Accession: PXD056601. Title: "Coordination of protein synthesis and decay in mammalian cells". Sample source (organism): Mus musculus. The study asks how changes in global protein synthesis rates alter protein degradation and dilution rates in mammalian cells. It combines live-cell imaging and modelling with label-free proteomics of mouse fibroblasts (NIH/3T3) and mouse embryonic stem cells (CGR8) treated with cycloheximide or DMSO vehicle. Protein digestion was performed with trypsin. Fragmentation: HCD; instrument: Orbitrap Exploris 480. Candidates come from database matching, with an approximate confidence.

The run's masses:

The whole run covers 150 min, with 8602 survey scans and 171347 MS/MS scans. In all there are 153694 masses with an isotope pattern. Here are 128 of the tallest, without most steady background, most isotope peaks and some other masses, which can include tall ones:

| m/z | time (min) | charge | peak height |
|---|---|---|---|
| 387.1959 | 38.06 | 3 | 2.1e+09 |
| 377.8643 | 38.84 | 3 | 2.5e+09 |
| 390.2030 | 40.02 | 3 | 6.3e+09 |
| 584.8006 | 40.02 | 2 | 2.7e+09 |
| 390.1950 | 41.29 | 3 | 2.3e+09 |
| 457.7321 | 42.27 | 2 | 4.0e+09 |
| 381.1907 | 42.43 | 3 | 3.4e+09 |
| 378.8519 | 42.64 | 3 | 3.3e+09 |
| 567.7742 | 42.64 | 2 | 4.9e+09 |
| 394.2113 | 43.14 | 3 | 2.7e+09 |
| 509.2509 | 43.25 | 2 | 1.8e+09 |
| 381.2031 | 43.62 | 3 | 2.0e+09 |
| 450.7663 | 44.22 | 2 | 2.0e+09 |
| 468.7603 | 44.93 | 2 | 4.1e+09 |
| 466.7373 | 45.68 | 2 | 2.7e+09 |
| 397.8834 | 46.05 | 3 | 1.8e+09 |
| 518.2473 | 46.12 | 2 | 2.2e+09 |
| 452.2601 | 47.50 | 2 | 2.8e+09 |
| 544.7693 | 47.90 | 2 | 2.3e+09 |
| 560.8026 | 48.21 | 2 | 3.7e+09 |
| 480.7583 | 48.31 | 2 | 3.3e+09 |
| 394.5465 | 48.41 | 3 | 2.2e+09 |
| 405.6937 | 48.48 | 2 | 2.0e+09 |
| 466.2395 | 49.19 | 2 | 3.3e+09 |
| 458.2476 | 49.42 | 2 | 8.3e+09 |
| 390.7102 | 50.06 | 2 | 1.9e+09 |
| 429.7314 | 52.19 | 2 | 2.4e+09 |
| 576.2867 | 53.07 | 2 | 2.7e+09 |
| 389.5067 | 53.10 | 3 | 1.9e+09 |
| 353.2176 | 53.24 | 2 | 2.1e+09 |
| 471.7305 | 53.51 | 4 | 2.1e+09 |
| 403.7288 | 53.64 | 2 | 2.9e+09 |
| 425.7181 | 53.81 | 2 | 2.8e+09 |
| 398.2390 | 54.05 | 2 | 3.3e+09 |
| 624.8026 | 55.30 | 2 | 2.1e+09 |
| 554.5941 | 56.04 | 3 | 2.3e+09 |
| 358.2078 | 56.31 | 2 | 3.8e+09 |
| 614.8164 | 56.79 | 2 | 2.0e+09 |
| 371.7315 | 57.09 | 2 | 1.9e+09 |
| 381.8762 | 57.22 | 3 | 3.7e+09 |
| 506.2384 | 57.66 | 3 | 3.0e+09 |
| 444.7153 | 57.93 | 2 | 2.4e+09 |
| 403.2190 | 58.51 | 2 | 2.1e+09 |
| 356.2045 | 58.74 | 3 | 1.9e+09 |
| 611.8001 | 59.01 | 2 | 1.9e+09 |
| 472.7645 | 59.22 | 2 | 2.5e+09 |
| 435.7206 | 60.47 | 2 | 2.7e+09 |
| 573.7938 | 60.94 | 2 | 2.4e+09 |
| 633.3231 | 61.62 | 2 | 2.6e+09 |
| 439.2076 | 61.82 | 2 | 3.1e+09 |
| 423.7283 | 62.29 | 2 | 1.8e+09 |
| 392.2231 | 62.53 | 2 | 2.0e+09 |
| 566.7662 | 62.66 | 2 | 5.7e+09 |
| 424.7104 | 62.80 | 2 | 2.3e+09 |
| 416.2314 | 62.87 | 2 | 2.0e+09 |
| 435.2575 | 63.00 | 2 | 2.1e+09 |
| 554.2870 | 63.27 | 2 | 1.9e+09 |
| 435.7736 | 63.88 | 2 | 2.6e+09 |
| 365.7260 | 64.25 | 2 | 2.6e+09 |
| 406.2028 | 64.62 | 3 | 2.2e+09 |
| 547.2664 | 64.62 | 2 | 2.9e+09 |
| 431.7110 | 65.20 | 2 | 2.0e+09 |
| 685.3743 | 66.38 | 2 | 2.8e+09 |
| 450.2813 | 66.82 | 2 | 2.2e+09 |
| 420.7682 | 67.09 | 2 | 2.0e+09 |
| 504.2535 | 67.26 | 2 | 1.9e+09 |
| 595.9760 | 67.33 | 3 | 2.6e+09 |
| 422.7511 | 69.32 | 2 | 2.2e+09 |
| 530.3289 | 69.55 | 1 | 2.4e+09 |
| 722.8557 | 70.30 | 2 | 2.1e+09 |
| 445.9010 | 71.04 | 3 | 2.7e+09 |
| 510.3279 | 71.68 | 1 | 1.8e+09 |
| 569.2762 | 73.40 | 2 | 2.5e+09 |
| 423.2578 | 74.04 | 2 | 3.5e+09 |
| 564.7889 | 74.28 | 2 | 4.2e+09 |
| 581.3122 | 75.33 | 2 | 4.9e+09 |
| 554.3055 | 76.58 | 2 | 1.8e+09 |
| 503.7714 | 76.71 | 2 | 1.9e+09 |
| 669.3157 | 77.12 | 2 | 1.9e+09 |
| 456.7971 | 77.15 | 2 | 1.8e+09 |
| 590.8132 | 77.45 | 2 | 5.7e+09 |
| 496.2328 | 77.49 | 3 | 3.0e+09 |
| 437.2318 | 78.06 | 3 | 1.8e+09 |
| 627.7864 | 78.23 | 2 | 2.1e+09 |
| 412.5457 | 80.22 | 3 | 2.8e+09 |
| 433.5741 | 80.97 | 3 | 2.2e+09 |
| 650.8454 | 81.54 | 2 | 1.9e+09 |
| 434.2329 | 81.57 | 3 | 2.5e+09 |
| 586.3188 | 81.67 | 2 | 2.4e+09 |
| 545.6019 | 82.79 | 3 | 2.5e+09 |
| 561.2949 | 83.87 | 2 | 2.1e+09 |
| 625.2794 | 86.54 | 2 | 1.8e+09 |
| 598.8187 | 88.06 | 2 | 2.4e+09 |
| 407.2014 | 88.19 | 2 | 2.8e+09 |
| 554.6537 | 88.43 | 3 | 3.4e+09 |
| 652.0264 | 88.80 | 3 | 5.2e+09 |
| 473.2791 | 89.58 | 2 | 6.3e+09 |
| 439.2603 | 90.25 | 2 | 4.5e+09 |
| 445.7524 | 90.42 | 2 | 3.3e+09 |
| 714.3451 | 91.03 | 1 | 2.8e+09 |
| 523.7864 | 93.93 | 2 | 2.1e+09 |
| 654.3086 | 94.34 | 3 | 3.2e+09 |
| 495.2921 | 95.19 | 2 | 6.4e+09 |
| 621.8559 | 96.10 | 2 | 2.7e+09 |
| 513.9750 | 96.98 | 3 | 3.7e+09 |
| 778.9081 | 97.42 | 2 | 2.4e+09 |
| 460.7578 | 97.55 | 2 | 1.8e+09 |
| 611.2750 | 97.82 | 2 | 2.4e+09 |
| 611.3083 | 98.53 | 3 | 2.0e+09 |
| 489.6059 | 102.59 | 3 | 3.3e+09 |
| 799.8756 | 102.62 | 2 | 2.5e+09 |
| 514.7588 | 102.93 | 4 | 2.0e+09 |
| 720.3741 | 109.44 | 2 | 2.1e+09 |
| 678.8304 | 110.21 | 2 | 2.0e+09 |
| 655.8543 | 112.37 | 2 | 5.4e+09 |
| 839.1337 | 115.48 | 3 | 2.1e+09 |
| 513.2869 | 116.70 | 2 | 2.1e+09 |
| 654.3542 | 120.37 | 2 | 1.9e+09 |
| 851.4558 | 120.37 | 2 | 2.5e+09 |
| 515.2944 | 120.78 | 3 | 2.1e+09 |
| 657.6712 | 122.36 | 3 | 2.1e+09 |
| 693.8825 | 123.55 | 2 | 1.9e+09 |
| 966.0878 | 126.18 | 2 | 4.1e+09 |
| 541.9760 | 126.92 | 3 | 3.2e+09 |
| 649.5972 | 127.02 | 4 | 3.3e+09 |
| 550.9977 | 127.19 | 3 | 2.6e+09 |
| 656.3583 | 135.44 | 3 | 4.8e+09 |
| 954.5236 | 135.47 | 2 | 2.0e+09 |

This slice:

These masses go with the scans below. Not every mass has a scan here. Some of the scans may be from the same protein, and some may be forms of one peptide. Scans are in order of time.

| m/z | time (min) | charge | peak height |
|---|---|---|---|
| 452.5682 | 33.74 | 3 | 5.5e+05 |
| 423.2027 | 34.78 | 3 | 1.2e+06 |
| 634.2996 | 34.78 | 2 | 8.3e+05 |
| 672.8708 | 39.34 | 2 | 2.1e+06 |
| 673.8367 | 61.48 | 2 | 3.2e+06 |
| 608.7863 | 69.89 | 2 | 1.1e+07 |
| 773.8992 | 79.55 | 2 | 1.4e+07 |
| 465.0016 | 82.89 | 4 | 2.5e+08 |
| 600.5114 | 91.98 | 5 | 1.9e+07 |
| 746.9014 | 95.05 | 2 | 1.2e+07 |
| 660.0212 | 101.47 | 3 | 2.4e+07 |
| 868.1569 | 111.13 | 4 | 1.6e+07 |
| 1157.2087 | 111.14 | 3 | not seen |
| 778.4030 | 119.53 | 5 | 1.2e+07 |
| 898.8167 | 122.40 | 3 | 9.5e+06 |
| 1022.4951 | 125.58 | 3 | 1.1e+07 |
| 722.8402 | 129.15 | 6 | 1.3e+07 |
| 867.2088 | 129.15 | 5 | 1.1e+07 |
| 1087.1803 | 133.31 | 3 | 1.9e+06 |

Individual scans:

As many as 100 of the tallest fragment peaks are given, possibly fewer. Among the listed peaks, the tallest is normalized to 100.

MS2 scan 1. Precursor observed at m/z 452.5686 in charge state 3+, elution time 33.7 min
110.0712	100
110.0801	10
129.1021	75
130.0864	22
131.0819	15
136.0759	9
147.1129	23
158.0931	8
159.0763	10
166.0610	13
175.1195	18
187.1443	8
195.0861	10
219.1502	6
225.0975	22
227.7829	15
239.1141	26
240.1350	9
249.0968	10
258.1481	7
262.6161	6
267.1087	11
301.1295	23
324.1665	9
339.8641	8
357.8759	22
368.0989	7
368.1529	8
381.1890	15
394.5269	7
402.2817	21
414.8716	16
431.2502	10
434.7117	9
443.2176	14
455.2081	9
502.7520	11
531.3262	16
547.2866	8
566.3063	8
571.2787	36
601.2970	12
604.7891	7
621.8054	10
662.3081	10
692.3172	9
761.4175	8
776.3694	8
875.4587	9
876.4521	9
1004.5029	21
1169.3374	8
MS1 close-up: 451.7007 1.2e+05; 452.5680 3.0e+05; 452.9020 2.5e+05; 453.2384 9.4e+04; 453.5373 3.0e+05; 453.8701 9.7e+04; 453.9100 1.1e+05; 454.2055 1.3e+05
Plausible peptides: {"ITHENTEEKVR": "99%"}
Protein: Centromere protein N (Cenpn, Q9CZW2)
Explained peaks:
y1	175.12
y3	402.28
y4	531.33
y6	761.42
y7	875.46
y8	1004.50
y8^2	502.75
y9^2	571.28
y9^3	381.19
y10^2	621.81
y10^3	414.87
y1-17	158.09
a2	187.14
H immonium	110.07

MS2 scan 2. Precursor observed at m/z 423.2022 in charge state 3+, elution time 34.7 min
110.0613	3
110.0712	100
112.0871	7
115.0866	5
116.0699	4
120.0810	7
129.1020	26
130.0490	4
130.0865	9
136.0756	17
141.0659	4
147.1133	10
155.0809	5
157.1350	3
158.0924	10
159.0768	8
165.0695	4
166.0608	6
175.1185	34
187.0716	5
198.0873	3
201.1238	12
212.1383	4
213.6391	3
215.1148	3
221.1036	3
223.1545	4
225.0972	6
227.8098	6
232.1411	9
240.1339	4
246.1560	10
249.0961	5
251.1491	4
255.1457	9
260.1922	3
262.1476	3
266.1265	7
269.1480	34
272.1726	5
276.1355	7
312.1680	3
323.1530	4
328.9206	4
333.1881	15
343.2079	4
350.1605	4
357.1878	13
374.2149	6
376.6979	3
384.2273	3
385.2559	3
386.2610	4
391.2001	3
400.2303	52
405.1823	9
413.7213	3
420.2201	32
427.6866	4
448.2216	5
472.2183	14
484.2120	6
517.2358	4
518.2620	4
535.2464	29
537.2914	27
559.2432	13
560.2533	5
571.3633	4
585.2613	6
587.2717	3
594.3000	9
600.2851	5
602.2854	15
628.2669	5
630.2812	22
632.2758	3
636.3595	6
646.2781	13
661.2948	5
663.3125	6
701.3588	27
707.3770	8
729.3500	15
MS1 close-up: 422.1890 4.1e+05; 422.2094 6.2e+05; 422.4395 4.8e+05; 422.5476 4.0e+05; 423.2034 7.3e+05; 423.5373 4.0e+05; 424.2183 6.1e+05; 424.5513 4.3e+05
Plausible peptides: {"M[Oxidation]KELSQDSTGR": "99%"}
Protein: Spermine synthase (Sms, P97355)
Explained peaks:
y1	175.12
y2	232.14
y3	333.19
y4	420.22
y5	535.25
y6	663.31
b2	276.14
b3	405.18
b4	518.26
y1-17	158.09
y2-17	215.11
y5-18	517.24
y6-17	646.28
y6-18^2	323.15
b2-64	212.14
R-17 immonium	112.09
Looks chimeric with: READSAVHGAPR, 3+, precursor 422.55. Ions: y2 272.17, y3 343.21, b3 357.19, y4 400.23, b4 472.22, y5 537.29, b5 559.24, b6 630.28, y6 636.36, b7 729.35

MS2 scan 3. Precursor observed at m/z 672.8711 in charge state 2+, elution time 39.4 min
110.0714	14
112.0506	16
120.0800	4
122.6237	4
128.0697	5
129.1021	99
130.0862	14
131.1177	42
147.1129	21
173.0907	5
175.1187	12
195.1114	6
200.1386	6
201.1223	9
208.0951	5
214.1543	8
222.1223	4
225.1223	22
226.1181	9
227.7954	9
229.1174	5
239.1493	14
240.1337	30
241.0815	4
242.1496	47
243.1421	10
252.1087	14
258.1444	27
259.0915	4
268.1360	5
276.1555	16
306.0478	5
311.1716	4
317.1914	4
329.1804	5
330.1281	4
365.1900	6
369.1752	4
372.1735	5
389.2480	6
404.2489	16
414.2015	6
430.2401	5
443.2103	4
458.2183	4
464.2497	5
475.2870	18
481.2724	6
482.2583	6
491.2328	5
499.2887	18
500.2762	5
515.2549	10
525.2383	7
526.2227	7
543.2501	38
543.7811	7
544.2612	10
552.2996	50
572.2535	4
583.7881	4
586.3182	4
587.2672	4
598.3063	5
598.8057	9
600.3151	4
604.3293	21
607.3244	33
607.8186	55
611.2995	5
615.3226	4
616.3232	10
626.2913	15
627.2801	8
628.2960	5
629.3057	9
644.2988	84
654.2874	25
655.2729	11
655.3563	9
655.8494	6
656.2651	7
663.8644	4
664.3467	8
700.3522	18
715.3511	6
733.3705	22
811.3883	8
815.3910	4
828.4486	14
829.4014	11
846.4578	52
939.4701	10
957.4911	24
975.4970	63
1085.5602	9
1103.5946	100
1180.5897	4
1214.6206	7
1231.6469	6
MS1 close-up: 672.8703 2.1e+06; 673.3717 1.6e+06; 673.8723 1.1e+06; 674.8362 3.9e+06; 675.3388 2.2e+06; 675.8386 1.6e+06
Plausible peptides: {"IQKELEEAKEK": "99%"}
Protein: Nuclear cap-binding protein subunit 1 (Ncbp1, Q3UYV9)
Explained peaks:
y1	147.11
y2	276.16
y3	404.25
y4	475.29
y5	604.33
y6	733.37
y7	846.46
y8	975.50
y9	1103.59
y9^2	552.30
y10	1231.65
y10^2	616.32
b2	242.15
b4	499.29
y1-18	129.10
y1-17	130.09
y2-18	258.14
y5-18	586.32
y7-18	828.45
y8-18	957.49
y9-17^2	543.78
y10-17	1214.62
y10-18^2	607.32
y10-17^2	607.82
b2-17	225.12
b4-18	481.27
b4-17	482.26
a2	214.15
p-18^2	663.86
internal-AK	200.14
internal-EE-18	241.08
internal-EE	259.09
internal-EAK-18	311.17
internal-EAK	329.18
internal-EEA	330.13
internal-ELE	372.17
internal-LEEA	443.21

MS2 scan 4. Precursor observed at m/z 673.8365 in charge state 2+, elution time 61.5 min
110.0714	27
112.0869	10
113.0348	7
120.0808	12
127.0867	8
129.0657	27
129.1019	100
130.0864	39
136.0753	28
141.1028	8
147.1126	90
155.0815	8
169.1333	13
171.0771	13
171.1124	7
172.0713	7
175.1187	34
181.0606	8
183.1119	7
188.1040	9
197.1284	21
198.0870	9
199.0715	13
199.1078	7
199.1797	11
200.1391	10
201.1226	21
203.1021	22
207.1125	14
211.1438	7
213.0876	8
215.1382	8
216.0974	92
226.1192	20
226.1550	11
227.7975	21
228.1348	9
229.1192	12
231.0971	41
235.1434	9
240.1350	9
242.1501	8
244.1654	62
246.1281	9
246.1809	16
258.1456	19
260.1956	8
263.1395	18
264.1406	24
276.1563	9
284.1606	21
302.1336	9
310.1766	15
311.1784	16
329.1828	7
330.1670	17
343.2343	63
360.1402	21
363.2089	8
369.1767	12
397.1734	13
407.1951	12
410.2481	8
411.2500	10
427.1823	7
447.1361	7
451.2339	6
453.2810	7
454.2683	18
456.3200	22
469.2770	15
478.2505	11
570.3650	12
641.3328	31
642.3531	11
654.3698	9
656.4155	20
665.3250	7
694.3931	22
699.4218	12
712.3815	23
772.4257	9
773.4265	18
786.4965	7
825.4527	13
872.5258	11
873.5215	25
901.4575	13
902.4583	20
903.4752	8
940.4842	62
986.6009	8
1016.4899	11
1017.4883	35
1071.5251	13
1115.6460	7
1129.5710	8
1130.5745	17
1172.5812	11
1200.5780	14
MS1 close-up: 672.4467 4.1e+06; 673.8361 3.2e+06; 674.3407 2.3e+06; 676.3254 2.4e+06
Plausible peptides: unidentified

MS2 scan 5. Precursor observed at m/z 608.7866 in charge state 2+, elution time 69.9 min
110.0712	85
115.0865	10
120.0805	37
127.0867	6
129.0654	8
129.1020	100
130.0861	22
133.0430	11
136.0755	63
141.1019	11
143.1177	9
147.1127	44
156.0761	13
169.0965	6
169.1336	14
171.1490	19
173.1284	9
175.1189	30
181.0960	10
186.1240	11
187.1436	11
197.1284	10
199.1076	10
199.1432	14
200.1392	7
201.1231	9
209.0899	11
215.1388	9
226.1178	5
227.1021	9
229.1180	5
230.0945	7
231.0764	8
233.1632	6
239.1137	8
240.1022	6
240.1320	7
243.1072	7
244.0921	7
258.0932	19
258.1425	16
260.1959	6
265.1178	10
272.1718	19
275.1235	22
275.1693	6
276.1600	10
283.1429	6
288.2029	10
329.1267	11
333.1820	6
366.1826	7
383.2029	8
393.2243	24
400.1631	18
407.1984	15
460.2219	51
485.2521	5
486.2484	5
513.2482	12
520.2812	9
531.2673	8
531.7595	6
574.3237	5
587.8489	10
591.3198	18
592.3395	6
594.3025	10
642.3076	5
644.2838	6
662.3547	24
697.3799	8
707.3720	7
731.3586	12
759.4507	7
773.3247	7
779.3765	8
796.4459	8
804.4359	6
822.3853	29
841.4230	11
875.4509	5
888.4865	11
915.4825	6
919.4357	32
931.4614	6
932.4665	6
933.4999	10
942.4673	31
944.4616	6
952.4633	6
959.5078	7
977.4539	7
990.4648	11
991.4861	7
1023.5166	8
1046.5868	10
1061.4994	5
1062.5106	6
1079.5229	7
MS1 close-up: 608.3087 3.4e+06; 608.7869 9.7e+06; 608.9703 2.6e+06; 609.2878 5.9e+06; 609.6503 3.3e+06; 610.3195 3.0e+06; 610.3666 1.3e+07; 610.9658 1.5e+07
Plausible peptides: {"EPAPC[Carbamidomethyl]AALMEK": "99%"}
Protein: Protein HGH1 homolog (Hgh1, Q8C3I8)
Explained peaks:
y1	147.11
y2	276.16
y3	407.20
y4	520.28
y5	591.32
y6	662.35
y7	822.39
y8	919.44
y8^2	460.22
y9	990.46
b2	227.10
y1-18	129.10
y1-17	130.09
y2-18	258.14
b2-18	209.09
a2	199.11
internal-APC[Carbamidomethyl]	329.13
internal-APC[Carbamidomethyl]A	400.16
internal-PC[Carbamidomethyl]AAL	513.25
C(cam) immonium	133.04

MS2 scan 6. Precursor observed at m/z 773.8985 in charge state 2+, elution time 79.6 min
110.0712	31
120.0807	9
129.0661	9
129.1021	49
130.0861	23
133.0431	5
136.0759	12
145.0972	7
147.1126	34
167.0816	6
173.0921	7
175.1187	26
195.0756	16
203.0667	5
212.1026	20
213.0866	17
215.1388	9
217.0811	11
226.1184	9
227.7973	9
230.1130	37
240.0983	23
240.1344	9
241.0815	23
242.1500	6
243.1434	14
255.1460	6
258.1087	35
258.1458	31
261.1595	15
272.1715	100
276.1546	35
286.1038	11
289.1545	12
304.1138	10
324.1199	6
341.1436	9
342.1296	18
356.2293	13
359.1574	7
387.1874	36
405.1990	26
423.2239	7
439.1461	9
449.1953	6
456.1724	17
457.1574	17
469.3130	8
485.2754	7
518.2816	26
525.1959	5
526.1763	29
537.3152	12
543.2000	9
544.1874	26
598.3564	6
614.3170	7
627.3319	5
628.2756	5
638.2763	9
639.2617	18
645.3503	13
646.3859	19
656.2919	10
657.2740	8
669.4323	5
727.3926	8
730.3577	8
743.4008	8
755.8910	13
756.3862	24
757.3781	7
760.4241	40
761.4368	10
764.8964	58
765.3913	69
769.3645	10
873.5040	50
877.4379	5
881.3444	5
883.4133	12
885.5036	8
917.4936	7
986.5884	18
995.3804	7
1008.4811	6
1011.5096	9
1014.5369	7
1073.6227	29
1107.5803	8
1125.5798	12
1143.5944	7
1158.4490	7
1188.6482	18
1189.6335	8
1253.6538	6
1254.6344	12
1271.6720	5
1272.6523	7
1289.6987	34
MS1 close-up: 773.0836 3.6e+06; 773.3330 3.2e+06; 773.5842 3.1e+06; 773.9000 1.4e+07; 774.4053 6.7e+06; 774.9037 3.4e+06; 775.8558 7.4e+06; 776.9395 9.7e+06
Plausible peptides: {"QETDSLLNKIEEK": "99%"}
Protein: Spermine synthase (Sms, P97355)
Explained peaks:
y1	147.11
y2	276.15
y3	405.20
y4	518.28
y5	646.39
y6	760.42
y7	873.50
y8	986.59
y9	1073.62
y9^2	537.32
y10	1188.65
y11	1289.70
y11^2	645.35
b2	258.11
b3	359.16
y1-18	129.10
y1-17	130.09
y2-18	258.15
y3-18	387.19
y6-17	743.40
b2-18	240.10
b2-17	241.08
b3-18	341.14
b3-17	342.13
b4-18	456.17
b4-17	457.16
b5-18	543.20
b5-17	544.19
b6-18	656.29
b6-17	657.27
b7-18	769.36
b8-18	883.41
b9-18	1011.51
b10-17	1125.58
b11-18	1253.65
b11-17	1254.63
a2	230.11
p-18^2	764.90
p-17^2	765.39
internal-DS	203.07
internal-TD	217.08
internal-NK	243.14
internal-TDS-18	286.10
internal-TDS	304.11
internal-LNK	356.23
internal-LLNK	469.31
internal-NKIE	485.28

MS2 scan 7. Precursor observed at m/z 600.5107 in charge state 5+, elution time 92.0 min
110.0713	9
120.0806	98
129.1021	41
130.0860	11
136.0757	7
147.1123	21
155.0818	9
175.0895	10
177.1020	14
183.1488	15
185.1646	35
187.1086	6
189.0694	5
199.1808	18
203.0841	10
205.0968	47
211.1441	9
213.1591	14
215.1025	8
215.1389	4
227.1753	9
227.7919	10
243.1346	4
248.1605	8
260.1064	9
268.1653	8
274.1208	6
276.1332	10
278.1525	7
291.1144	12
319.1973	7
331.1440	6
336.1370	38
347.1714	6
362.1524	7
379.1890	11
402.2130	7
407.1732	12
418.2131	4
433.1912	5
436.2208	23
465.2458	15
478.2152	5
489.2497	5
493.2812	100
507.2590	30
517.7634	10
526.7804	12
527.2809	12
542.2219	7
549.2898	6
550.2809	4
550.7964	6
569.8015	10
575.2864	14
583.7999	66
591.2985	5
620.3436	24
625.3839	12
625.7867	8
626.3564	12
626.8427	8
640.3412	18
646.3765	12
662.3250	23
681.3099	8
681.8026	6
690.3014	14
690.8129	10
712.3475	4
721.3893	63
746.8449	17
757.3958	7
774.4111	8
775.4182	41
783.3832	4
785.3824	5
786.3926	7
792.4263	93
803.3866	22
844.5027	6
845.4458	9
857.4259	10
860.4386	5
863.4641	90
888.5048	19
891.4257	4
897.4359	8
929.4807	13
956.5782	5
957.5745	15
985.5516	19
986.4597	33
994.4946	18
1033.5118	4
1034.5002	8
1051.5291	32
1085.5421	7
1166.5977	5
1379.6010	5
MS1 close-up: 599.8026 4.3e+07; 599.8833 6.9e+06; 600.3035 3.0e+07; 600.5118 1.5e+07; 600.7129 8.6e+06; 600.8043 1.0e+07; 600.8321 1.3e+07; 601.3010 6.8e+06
Plausible peptides: none found
A peptide near this m/z would explain some peaks: FGMAATLAGTMK, 2+, precursor 599.80. Ions: y1 147.11, b2 205.10, y2 278.15, b3 336.14, b4 407.17, y4 436.22, b5 478.22, y5 507.26, y6 620.34, y7 721.39, y8 792.43, y9 863.46, y11 1051.53

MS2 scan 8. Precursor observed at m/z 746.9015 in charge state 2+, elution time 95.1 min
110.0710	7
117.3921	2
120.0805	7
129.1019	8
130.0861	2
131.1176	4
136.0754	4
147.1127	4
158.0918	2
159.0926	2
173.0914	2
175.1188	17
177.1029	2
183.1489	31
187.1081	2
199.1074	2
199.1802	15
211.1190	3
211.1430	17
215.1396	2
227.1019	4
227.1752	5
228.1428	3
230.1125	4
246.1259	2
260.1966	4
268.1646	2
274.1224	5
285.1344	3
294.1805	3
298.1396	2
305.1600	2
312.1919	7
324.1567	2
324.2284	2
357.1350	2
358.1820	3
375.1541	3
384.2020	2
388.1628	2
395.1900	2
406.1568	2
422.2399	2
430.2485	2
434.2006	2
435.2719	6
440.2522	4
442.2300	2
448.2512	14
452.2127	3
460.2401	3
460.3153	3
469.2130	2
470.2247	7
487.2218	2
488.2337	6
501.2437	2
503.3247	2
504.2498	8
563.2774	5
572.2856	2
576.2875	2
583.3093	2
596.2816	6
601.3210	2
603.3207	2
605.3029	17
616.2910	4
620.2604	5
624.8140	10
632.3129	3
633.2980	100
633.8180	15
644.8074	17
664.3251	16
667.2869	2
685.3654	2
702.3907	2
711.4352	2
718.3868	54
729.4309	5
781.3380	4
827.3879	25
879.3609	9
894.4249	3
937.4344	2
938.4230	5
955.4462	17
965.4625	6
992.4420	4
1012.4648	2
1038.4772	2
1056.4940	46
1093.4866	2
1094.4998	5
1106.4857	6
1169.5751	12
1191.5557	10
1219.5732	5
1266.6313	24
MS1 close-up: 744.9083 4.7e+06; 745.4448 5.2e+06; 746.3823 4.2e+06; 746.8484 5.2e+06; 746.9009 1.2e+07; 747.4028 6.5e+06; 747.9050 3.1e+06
Plausible peptides: {"LLPLTQYTDSSVR": "99%"}
Protein: Protein HGH1 homolog (Hgh1, Q8C3I8)
Explained peaks:
y1	175.12
y4	448.25
y5	563.28
y6	664.33
y7	827.39
y8	955.45
y9	1056.49
y10	1169.58
y11	1266.63
y11^2	633.82
b2	227.18
b3	324.23
y1-17	158.09
y6-17^2	324.16
y8-18	937.43
y8-17	938.42
y9-18	1038.48
y10-18^2	576.29
y11-18^2	624.81
a2	199.18
internal-PLT-18	294.18
internal-PLT	312.19
internal-PLTQ	440.25
Y immonium	136.08

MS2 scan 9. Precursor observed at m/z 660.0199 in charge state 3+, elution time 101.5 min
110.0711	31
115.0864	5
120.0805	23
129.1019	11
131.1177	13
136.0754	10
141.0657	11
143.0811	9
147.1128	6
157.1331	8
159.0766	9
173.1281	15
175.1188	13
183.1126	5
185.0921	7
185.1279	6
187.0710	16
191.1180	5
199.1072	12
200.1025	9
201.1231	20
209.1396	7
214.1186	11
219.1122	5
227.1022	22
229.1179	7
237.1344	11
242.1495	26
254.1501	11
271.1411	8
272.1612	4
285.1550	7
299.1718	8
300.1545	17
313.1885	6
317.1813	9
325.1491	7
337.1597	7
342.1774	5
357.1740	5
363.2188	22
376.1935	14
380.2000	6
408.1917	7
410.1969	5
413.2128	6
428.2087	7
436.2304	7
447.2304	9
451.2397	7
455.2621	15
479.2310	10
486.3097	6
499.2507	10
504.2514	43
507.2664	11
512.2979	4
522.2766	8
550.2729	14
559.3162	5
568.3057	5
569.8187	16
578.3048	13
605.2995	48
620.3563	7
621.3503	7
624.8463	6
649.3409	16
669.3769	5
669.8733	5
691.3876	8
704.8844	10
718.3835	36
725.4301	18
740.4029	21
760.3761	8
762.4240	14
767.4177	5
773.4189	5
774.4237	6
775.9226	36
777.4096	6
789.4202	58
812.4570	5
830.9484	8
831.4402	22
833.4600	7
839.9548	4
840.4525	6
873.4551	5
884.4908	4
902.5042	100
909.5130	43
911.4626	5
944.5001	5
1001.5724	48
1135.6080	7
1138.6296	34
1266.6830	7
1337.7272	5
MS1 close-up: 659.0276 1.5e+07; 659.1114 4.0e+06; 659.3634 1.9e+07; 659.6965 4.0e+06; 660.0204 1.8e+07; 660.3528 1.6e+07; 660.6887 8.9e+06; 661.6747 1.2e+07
Plausible peptides: {"ADLQAAAAQHVLALTGAGSGR": "99%"}
Protein: Protein HGH1 homolog (Hgh1, Q8C3I8)
Explained peaks:
y1	175.12
y4	376.19
y5	447.23
y6	504.25
y7	605.30
y8	718.38
y9	789.42
y10	902.50
y11	1001.57
y12	1138.63
y12^2	569.82
y13	1266.68
y14	1337.73
y15^2	704.88
y16^2	740.40
y17^2	775.92
y18^2	839.95
b2	187.07
b3	300.15
b4	428.21
b5	499.25
y10-18	884.49
y13-18^2	624.85
y18-18^2	830.95
y18-17^2	831.44
a2	159.08
a3	272.16
internal-AA-28	115.09
internal-AA	143.08
internal-LA-28	157.13
internal-LA	185.13
internal-QA	200.10
internal-DL-28	201.12
internal-HV-28	209.14
internal-AAA	214.12
internal-DL	229.12
internal-HV	237.13
internal-LQ	242.15
internal-QAA	271.14
internal-AAAA	285.16
internal-LQA	313.19
internal-AQH	337.16
internal-QAAA	342.18
internal-DLQ	357.17
internal-AQHV	436.23
H immonium	110.07
y18^2 isotope	840.45

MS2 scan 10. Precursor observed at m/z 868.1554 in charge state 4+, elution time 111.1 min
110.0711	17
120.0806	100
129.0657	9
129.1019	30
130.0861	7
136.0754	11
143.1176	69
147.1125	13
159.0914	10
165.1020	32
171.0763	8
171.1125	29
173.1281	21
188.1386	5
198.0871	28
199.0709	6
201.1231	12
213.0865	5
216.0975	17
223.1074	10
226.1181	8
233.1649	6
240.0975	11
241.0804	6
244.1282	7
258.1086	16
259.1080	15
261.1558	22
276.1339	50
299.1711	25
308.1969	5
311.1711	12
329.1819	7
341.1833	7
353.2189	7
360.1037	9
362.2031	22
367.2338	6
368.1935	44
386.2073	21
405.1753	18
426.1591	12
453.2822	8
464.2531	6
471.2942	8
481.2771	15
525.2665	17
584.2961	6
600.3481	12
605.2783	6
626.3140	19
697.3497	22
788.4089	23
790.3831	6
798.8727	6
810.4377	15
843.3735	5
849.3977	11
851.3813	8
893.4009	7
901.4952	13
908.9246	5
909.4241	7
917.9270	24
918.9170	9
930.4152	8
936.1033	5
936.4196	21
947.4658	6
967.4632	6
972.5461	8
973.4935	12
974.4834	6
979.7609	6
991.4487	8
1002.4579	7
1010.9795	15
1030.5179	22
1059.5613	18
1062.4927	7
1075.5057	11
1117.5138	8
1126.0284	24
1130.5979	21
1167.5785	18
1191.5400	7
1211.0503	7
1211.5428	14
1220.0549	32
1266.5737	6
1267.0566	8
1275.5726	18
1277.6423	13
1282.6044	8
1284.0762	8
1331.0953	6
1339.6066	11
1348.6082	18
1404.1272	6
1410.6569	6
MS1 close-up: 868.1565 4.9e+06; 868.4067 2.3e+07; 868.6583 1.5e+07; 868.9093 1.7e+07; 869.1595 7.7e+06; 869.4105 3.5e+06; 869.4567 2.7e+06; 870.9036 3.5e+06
Plausible peptides: {"GLQSIFQEQGMTESVHTWQDHGYLATYTNK": "99%"}
Protein: Spermine synthase (Sms, P97355)
Explained peaks:
y1	147.11
y2	261.16
y3	362.20
y4	525.27
y5	626.31
y6	697.35
y7	810.44
y8	973.49
y9	1030.52
y10	1167.58
y10^2	584.30
y11	1282.60
y12	1410.66
y13^2	798.87
y14^2	849.40
y15^2	917.93
y16^2	967.46
y17^2	1010.98
y18^2	1075.51
y19^2	1126.03
y20^2	1191.54
y21^2	1220.05
y22^2	1284.08
y23^2	1348.61
b2	171.11
b3	299.17
b4	386.21
y1-18	129.10
y1-17	130.09
y2-17	244.13
y15-18^2	908.92
y17-17^2	1002.46
y19-17^2	1117.51
y21-18^2	1211.05
y22-17^2	1275.57
y23-18^2	1339.61
y24-17^2	1404.13
b4-18	368.19
b5-18	481.28
b21-18^2	1211.54
a2	143.12
internal-SI-28	173.13
internal-QS-18	198.09
internal-SI	201.12
internal-QS	216.10
internal-QE-18	240.10
internal-QE	258.11
internal-FQ	276.13
internal-LQS-18	311.17
internal-LQS	329.18
internal-FQE	405.18
H immonium	110.07
F immonium	120.08
Y immonium	136.08
W immonium	159.09
y15-18^2 isotope	909.42

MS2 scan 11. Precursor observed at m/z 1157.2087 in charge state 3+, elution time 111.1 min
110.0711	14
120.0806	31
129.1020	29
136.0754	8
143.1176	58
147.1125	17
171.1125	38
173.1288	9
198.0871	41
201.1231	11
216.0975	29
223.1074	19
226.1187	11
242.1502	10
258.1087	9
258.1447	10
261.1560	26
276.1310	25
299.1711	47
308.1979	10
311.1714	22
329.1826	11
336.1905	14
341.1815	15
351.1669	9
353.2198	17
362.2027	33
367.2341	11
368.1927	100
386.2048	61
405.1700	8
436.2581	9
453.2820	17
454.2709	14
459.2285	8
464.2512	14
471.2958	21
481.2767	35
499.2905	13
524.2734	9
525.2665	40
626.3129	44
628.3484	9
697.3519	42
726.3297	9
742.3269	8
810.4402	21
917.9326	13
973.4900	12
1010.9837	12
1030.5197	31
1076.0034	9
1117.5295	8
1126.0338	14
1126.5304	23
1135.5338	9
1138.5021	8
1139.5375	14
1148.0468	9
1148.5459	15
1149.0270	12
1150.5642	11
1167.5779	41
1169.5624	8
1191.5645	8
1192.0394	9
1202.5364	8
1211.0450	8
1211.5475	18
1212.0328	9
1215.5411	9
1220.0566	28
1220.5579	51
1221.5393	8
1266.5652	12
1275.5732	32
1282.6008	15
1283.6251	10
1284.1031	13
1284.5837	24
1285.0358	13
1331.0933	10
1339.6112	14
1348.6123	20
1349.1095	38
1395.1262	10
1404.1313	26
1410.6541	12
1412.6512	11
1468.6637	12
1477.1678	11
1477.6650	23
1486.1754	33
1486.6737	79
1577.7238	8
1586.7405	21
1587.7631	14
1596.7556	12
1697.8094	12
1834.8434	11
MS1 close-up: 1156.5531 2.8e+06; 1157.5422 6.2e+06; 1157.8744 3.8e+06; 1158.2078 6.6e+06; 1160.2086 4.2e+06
The same neutral mass as scan 10, at another charge and at about the same time. The peaks in common include that scan's y12, y15^2, y17^2, y19^2, y20^2, y21^2, y22^2 and y23^2.
Plausible peptides: {"GLQSIFQEQGMTESVHTWQDHGYLATYTNK": "99%"}
Protein: Spermine synthase (Sms, P97355)
Explained peaks:
y1	147.11
y2	261.16
y3	362.20
y4	525.27
y5	626.31
y6	697.35
y7	810.44
y8	973.49
y9	1030.52
y10	1167.58
y11	1282.60
y12	1410.65
y13	1596.76
y14	1697.81
y15	1834.84
y15^2	917.93
y17^2	1010.98
y19^2	1126.03
y20^2	1191.56
y21^2	1220.06
y22^2	1284.10
y23^2	1348.61
y24^2	1412.65
y25^2	1486.18
b2	171.11
b3	299.17
b4	386.20
b5	499.29
b21^2	1220.56
y1-18	129.10
y10-17	1150.56
y19-17^2	1117.53
y21-18^2	1211.05
y22-17^2	1275.57
y23-18^2	1339.61
y24-17^2	1404.13
y25-18^2	1477.17
y25-17^2	1477.67
y27-17^2	1577.72
b4-18	368.19
b5-18	481.28
b6-18	628.35
b11-17	1202.54
b21-18^2	1211.55
b21-17^2	1212.03
a2	143.12
a5	471.30
internal-SI-28	173.13
internal-QS-18	198.09
internal-SI	201.12
internal-QS	216.10
internal-LQ	242.15
internal-QE	258.11
internal-LQS-18	311.17
internal-LQS	329.18
H immonium	110.07
F immonium	120.08
Y immonium	136.08
y19^2 isotope	1126.53
y23^2 isotope	1349.11
y25^2 isotope	1486.67

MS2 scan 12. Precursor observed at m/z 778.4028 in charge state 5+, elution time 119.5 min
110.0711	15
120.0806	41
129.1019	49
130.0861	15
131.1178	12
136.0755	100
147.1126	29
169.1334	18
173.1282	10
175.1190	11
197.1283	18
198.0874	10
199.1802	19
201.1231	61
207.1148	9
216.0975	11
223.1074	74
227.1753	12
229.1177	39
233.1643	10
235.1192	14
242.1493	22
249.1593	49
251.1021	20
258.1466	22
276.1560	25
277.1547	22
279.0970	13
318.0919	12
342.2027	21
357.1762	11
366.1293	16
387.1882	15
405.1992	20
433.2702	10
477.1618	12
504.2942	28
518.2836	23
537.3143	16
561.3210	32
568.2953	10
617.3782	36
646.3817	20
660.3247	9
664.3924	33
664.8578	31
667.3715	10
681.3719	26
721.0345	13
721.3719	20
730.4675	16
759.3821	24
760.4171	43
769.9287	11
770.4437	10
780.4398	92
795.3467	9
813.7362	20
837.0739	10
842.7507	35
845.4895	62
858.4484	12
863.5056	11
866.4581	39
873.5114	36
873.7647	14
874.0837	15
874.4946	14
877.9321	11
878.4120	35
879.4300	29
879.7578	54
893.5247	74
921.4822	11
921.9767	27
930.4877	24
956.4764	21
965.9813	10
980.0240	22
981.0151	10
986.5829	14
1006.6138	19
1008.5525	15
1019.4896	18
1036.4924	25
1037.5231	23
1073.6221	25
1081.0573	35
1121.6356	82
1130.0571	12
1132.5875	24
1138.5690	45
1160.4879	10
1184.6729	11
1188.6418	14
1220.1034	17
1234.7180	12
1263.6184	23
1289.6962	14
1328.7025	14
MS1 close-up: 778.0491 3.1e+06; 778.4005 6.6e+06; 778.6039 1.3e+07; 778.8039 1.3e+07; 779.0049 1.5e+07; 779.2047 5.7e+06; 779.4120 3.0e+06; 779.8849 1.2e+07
Relative to scan 6, this peptide measures about 2341.20 Da heavier. Shared peaks include that scan's y5, y6, y7, y8, y9, y9^2, y10 and y11.
Plausible peptides: {"IYPHGLVLLDLQSYDSDVQGKQETDSLLNKIEEK": "99%"}
Protein: Spermine synthase (Sms, P97355)
Explained peaks:
y1	147.11
y2	276.16
y3	405.20
y4	518.28
y5	646.38
y6	760.42
y7	873.51
y8	986.58
y9	1073.62
y9^2	537.31
y10	1188.64
y11	1289.70
y15^2	866.46
y16^2	930.49
y17^2	980.02
y18^2	1037.52
y19^2	1081.06
y19^3	721.03
y20^2	1138.57
y20^3	759.38
y21^2	1220.10
y21^3	813.74
y22^2	1263.62
y22^3	842.75
b2	277.15
b5	568.30
b6	681.37
b7	780.44
b8	893.52
b9	1006.61
b10	1121.64
b10^2	561.32
b11	1234.72
y1-18	129.10
y1-17	130.09
y2-18	258.15
y3-18	387.19
y16-18^2	921.48
y16-17^2	921.98
y20-17^2	1130.06
b17-18^2	956.48
a2	249.16
internal-SL-28	173.13
internal-QS-18	198.09
internal-LL-28	199.18
internal-SL	201.12
internal-QS	216.10
internal-SY-28	223.11
internal-LL	227.18
internal-LD	229.12
internal-PH	235.12
internal-LQ	242.15
internal-SY	251.10
internal-YD	279.10
internal-DSD	318.09
internal-LLD	342.20
internal-DLQ	357.18
internal-SYD	366.13
internal-PHGLV	504.29
internal-PHGLVL	617.38
H immonium	110.07
Y immonium	136.08
y19^3 isotope	721.37

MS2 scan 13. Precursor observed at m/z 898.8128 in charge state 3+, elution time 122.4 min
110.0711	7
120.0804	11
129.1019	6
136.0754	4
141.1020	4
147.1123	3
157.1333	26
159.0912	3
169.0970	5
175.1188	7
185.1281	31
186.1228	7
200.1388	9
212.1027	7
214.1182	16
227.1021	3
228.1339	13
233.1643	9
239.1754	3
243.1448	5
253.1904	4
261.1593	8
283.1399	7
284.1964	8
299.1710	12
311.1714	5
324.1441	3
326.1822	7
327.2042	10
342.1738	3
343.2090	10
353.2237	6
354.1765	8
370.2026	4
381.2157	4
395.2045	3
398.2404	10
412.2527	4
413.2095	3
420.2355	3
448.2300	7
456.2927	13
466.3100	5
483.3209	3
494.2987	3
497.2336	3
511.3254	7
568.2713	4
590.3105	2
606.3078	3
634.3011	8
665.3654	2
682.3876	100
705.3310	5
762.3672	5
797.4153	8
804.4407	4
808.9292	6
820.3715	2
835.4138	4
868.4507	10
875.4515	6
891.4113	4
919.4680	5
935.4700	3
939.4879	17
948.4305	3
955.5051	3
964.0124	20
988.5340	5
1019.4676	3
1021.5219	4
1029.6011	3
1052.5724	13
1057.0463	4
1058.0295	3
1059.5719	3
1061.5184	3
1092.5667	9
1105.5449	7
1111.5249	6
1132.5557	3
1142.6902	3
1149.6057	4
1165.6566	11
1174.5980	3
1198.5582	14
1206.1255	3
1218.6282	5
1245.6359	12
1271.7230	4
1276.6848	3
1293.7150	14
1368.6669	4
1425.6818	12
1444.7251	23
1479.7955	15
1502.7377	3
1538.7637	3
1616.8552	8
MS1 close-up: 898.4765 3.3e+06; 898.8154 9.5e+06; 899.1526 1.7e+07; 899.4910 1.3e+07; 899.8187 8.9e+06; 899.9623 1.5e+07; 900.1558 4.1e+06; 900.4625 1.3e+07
Plausible peptides: {"ALVNLAADPNVHWQLLAADPELPAR": "99%"}
Protein: Protein HGH1 homolog (Hgh1, Q8C3I8)
Explained peaks:
y1	175.12
y3	343.21
y4	456.29
y6	682.39
y7	797.42
y8	868.45
y9	939.49
y10	1052.57
y11	1165.66
y12	1293.72
y13	1479.80
y14	1616.86
y14^2	808.93
y17^2	964.01
y18^2	1021.52
y19^2	1057.05
y20^2	1092.57
y22^2	1206.13
b2	185.13
b3	284.20
b4	398.24
b5	511.33
y3-17	326.18
y6-17	665.37
y12-17	1276.68
y17-17^2	955.51
b4-17	381.22
b5-17	494.30
a2	157.13
internal-PA-28	141.10
internal-PA	169.10
internal-VN-28	186.12
internal-NL-28	200.14
internal-PN	212.10
internal-VN	214.12
internal-PE	227.10
internal-NL	228.13
internal-NLA	299.17
internal-PNV	311.17
internal-HW	324.14
internal-LVN	327.20
internal-PNVH	448.23
internal-PNVHWQ	762.37
H immonium	110.07
W immonium	159.09

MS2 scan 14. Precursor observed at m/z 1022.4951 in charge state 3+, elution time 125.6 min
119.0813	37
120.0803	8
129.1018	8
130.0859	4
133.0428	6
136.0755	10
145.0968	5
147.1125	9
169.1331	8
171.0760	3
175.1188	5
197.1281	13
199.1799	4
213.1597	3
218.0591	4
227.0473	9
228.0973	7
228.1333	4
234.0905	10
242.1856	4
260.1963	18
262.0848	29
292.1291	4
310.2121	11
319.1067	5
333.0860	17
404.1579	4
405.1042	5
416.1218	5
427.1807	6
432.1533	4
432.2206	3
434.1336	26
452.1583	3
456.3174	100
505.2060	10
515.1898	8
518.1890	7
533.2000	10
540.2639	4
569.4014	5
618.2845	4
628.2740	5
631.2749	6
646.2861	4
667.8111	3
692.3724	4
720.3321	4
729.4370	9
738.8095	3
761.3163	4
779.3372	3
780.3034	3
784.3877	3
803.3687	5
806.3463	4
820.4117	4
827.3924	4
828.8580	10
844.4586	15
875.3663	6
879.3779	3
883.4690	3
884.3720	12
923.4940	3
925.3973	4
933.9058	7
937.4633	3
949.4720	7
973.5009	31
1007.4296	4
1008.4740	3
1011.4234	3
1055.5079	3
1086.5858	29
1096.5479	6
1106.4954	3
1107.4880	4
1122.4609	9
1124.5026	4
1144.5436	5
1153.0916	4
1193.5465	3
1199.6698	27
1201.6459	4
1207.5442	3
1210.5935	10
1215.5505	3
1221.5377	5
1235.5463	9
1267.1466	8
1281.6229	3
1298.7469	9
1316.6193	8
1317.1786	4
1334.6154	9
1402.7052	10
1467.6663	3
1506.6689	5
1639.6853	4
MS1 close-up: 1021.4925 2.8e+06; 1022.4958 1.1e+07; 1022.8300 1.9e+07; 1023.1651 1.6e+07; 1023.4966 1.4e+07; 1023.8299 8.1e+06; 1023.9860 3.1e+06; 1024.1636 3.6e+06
Plausible peptides: {"TC[Carbamidomethyl]GDVLDNLRGDC[Carbamidomethyl]YQVLIEDC[Carbamidomethyl]IPVLK": "99%"}
Protein: Spermine synthase (Sms, P97355)
Explained peaks:
y1	147.11
y2	260.20
y4	456.32
y5	569.40
y6	729.44
y7	844.46
y8	973.50
y9	1086.59
y10	1199.67
y11	1298.75
y19^2	1153.09
y20^2	1210.59
y21^2	1267.15
y24^2	1402.71
b2	262.08
b3	319.11
b4	434.13
b5	533.20
b6	646.29
b7	761.32
b8	875.37
b10	1144.54
b13^2	738.81
b14	1639.69
b15^2	884.37
b16^2	933.91
y1-18	129.10
y1-17	130.09
y2-18	242.19
b4-18	416.12
b5-18	515.19
b6-18	628.27
b16-17^2	925.40
a2	234.09
a5	505.21
internal-PV-28	169.13
internal-PV	197.13
internal-VL	213.16
internal-C[Carbamidomethyl]G	218.06
internal-NL	228.13
internal-YQ	292.13
internal-IPV	310.21
internal-C[Carbamidomethyl]GD	333.09
internal-EDC[Carbamidomethyl]	405.10
internal-C[Carbamidomethyl]GDV	432.15
internal-C[Carbamidomethyl]YQ	452.16
internal-IEDC[Carbamidomethyl]	518.19
C(cam) immonium	133.04
Y immonium	136.08

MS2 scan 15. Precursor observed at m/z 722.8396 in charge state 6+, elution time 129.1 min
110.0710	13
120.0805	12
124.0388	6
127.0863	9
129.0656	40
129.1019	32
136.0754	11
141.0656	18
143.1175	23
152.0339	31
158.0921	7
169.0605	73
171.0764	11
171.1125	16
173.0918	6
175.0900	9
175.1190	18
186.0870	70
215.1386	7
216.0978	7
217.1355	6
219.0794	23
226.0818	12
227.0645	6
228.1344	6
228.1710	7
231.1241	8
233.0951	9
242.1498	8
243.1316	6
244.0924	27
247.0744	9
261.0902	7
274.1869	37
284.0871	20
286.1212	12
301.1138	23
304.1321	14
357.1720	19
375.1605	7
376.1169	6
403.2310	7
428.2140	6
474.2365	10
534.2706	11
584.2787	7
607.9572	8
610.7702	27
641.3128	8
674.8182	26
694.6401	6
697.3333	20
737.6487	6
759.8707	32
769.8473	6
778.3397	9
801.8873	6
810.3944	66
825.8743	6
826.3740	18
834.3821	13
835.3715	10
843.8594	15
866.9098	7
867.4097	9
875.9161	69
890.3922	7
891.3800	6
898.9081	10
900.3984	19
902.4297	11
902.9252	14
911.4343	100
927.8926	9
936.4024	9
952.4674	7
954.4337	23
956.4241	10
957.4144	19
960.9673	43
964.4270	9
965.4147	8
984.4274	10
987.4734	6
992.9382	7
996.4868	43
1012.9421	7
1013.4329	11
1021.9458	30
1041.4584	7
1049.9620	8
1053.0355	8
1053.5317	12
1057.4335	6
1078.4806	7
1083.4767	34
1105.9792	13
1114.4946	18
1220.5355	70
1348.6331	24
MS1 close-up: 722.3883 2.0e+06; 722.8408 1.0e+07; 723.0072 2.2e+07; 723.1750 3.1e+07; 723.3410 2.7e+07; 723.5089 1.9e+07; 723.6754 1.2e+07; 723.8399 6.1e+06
Plausible peptides: {"GQDMETEAHQNKLEEMINELAVAMTAVKHEQEYMEVR": "99%"}
Protein: Transmembrane emp24 domain-containing protein 2 (Tmed2, Q9R0Q3)
Explained peaks:
y1	175.12
y2	274.19
y3	403.23
y4	534.27
y5	697.33
y6	826.37
y7	954.43
y8	1083.48
y9	1220.54
y9^2	610.77
y10	1348.63
y10^2	674.82
y12^2	759.87
y13^2	810.39
y14^2	875.92
y14^3	584.28
y15^2	911.43
y15^3	607.96
y16^2	960.97
y17^2	996.49
y18^2	1053.04
b2	186.09
b3	301.11
b16^2	936.40
b17^2	992.94
b18^2	1049.96
y13-17^2	801.89
y14-18^2	866.91
y14-17^2	867.41
y15-18^2	902.43
y15-17^2	902.93
y17-18^2	987.47
b2-17	169.06
b3-17	284.09
b16-17^2	927.89
b17-17^2	984.43
b19-17^2	1105.98
a2	158.09
internal-AV-28	143.12
internal-AV	171.11
internal-TA	173.09
internal-LE-28	215.14
internal-QD-28	216.10
internal-DM-28	219.08
internal-IN	228.13
internal-VK	228.17
internal-MT	233.10
internal-AVA	242.15
internal-LE	243.13
internal-QD	244.09
internal-DM	247.07
internal-ME	261.09
internal-AMT-18	286.12
internal-AMT	304.13
internal-DME	376.12
internal-NELA	428.21
H immonium	110.07
Y immonium	136.08
y18^2 isotope	1053.53

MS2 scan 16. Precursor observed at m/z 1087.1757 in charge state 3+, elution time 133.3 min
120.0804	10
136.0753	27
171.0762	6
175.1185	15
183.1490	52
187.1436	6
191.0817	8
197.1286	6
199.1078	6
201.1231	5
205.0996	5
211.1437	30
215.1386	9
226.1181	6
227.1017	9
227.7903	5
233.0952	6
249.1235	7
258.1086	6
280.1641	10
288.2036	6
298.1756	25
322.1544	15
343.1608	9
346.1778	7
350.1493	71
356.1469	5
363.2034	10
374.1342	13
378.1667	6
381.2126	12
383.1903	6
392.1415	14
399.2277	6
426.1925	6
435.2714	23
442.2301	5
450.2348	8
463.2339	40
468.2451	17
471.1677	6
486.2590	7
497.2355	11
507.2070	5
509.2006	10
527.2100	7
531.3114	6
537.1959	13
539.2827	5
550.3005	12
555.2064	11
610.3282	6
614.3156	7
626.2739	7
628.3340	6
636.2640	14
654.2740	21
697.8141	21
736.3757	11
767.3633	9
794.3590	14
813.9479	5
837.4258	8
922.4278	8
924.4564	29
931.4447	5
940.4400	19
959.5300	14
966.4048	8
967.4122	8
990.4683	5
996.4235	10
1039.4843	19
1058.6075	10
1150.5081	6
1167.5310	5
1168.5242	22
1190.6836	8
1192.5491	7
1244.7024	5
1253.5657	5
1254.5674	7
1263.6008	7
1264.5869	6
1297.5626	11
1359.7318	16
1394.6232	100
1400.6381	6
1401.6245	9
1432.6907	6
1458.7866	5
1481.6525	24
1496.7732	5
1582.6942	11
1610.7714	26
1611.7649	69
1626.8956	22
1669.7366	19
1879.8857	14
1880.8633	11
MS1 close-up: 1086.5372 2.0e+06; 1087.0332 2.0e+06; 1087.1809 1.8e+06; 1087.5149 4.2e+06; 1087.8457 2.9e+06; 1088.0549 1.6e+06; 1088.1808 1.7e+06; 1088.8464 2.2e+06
Plausible peptides: {"EFDYVINDLTAVPISTSPEEDSTWDFLR": "99%"}
Protein: Spermine synthase (Sms, P97355)
Explained peaks:
y1	175.12
y2	288.20
y3	435.27
y4	550.30
y5	736.38
y6	837.43
y7	924.46
y8	1039.48
y9	1168.52
y10	1297.56
y11	1394.62
y11^2	697.81
y12	1481.65
y13	1582.69
y14	1669.74
y16	1879.89
y16^2	940.44
b3	392.14
b4	555.21
b5	654.27
b6	767.36
b8	996.42
y9-18	1150.51
y16-18^2	931.44
b3-18	374.13
b4-18	537.20
b5-18	636.26
b10-18	1192.55
b11-18	1263.60
b11-17	1264.59
a2	249.12
a4	527.21
internal-PI-28	183.15
internal-LT-28	187.14
internal-VP	197.13
internal-PE-28	199.11
internal-IS	201.12
internal-PI	211.14
internal-LT	215.14
internal-PE	227.10
internal-PIS-18	280.16
internal-PIS	298.18
internal-IND	343.16
internal-PEE	356.15
internal-DYV	378.17
internal-VIND	442.23
internal-PISTS	486.26
F immonium	120.08
Y immonium	136.08

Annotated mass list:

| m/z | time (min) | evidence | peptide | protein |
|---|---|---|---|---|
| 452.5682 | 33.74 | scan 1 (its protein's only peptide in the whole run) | ITHENTEEKVR | Cenpn (rests on one peptide) |
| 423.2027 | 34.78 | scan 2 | M[Oxidation]KELSQDSTGR | Sms |
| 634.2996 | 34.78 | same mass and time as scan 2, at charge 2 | M[Oxidation]KELSQDSTGR | Sms |
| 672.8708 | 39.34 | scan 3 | IQKELEEAKEK | Ncbp1 |
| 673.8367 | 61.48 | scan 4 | unknown | - |
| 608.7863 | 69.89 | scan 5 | EPAPC[Carbamidomethyl]AALMEK | Hgh1 |
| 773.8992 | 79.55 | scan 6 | QETDSLLNKIEEK | Sms |
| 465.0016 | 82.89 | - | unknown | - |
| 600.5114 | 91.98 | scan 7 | unknown | - |
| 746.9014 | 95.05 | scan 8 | LLPLTQYTDSSVR | Hgh1 |
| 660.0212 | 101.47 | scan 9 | ADLQAAAAQHVLALTGAGSGR | Hgh1 |
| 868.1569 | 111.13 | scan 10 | GLQSIFQEQGMTESVHTWQDHGYLATYTNK | Sms |
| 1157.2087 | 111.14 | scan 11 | GLQSIFQEQGMTESVHTWQDHGYLATYTNK | Sms |
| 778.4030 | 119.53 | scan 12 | IYPHGLVLLDLQSYDSDVQGKQETDSLLNKIEEK | Sms |
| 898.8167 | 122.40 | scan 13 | ALVNLAADPNVHWQLLAADPELPAR | Hgh1 |
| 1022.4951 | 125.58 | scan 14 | TC[Carbamidomethyl]GDVLDNLRGDC[Carbamidomethyl]YQVLIEDC[Carbamidomethyl]IPVLK | Sms |
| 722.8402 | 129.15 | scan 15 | GQDMETEAHQNKLEEMINELAVAMTAVKHEQEYMEVR | Tmed2 |
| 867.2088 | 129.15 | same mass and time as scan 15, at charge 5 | GQDMETEAHQNKLEEMINELAVAMTAVKHEQEYMEVR | Tmed2 |
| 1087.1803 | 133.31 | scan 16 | EFDYVINDLTAVPISTSPEEDSTWDFLR | Sms |

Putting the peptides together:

- Scans 2, 6, 10, 11, 12, 14 and 16: 6 peptides of Spermine synthase (Sms, P97355). These scans cover residues 25-54, 63-107, 236-261 and 269-296 of its 366 residues.
- Scans 5, 8, 9 and 13: 4 peptides of Protein HGH1 homolog (Hgh1, Q8C3I8). These scans cover residues 40-60, 91-115, 141-151 and 211-223 of its 393 residues.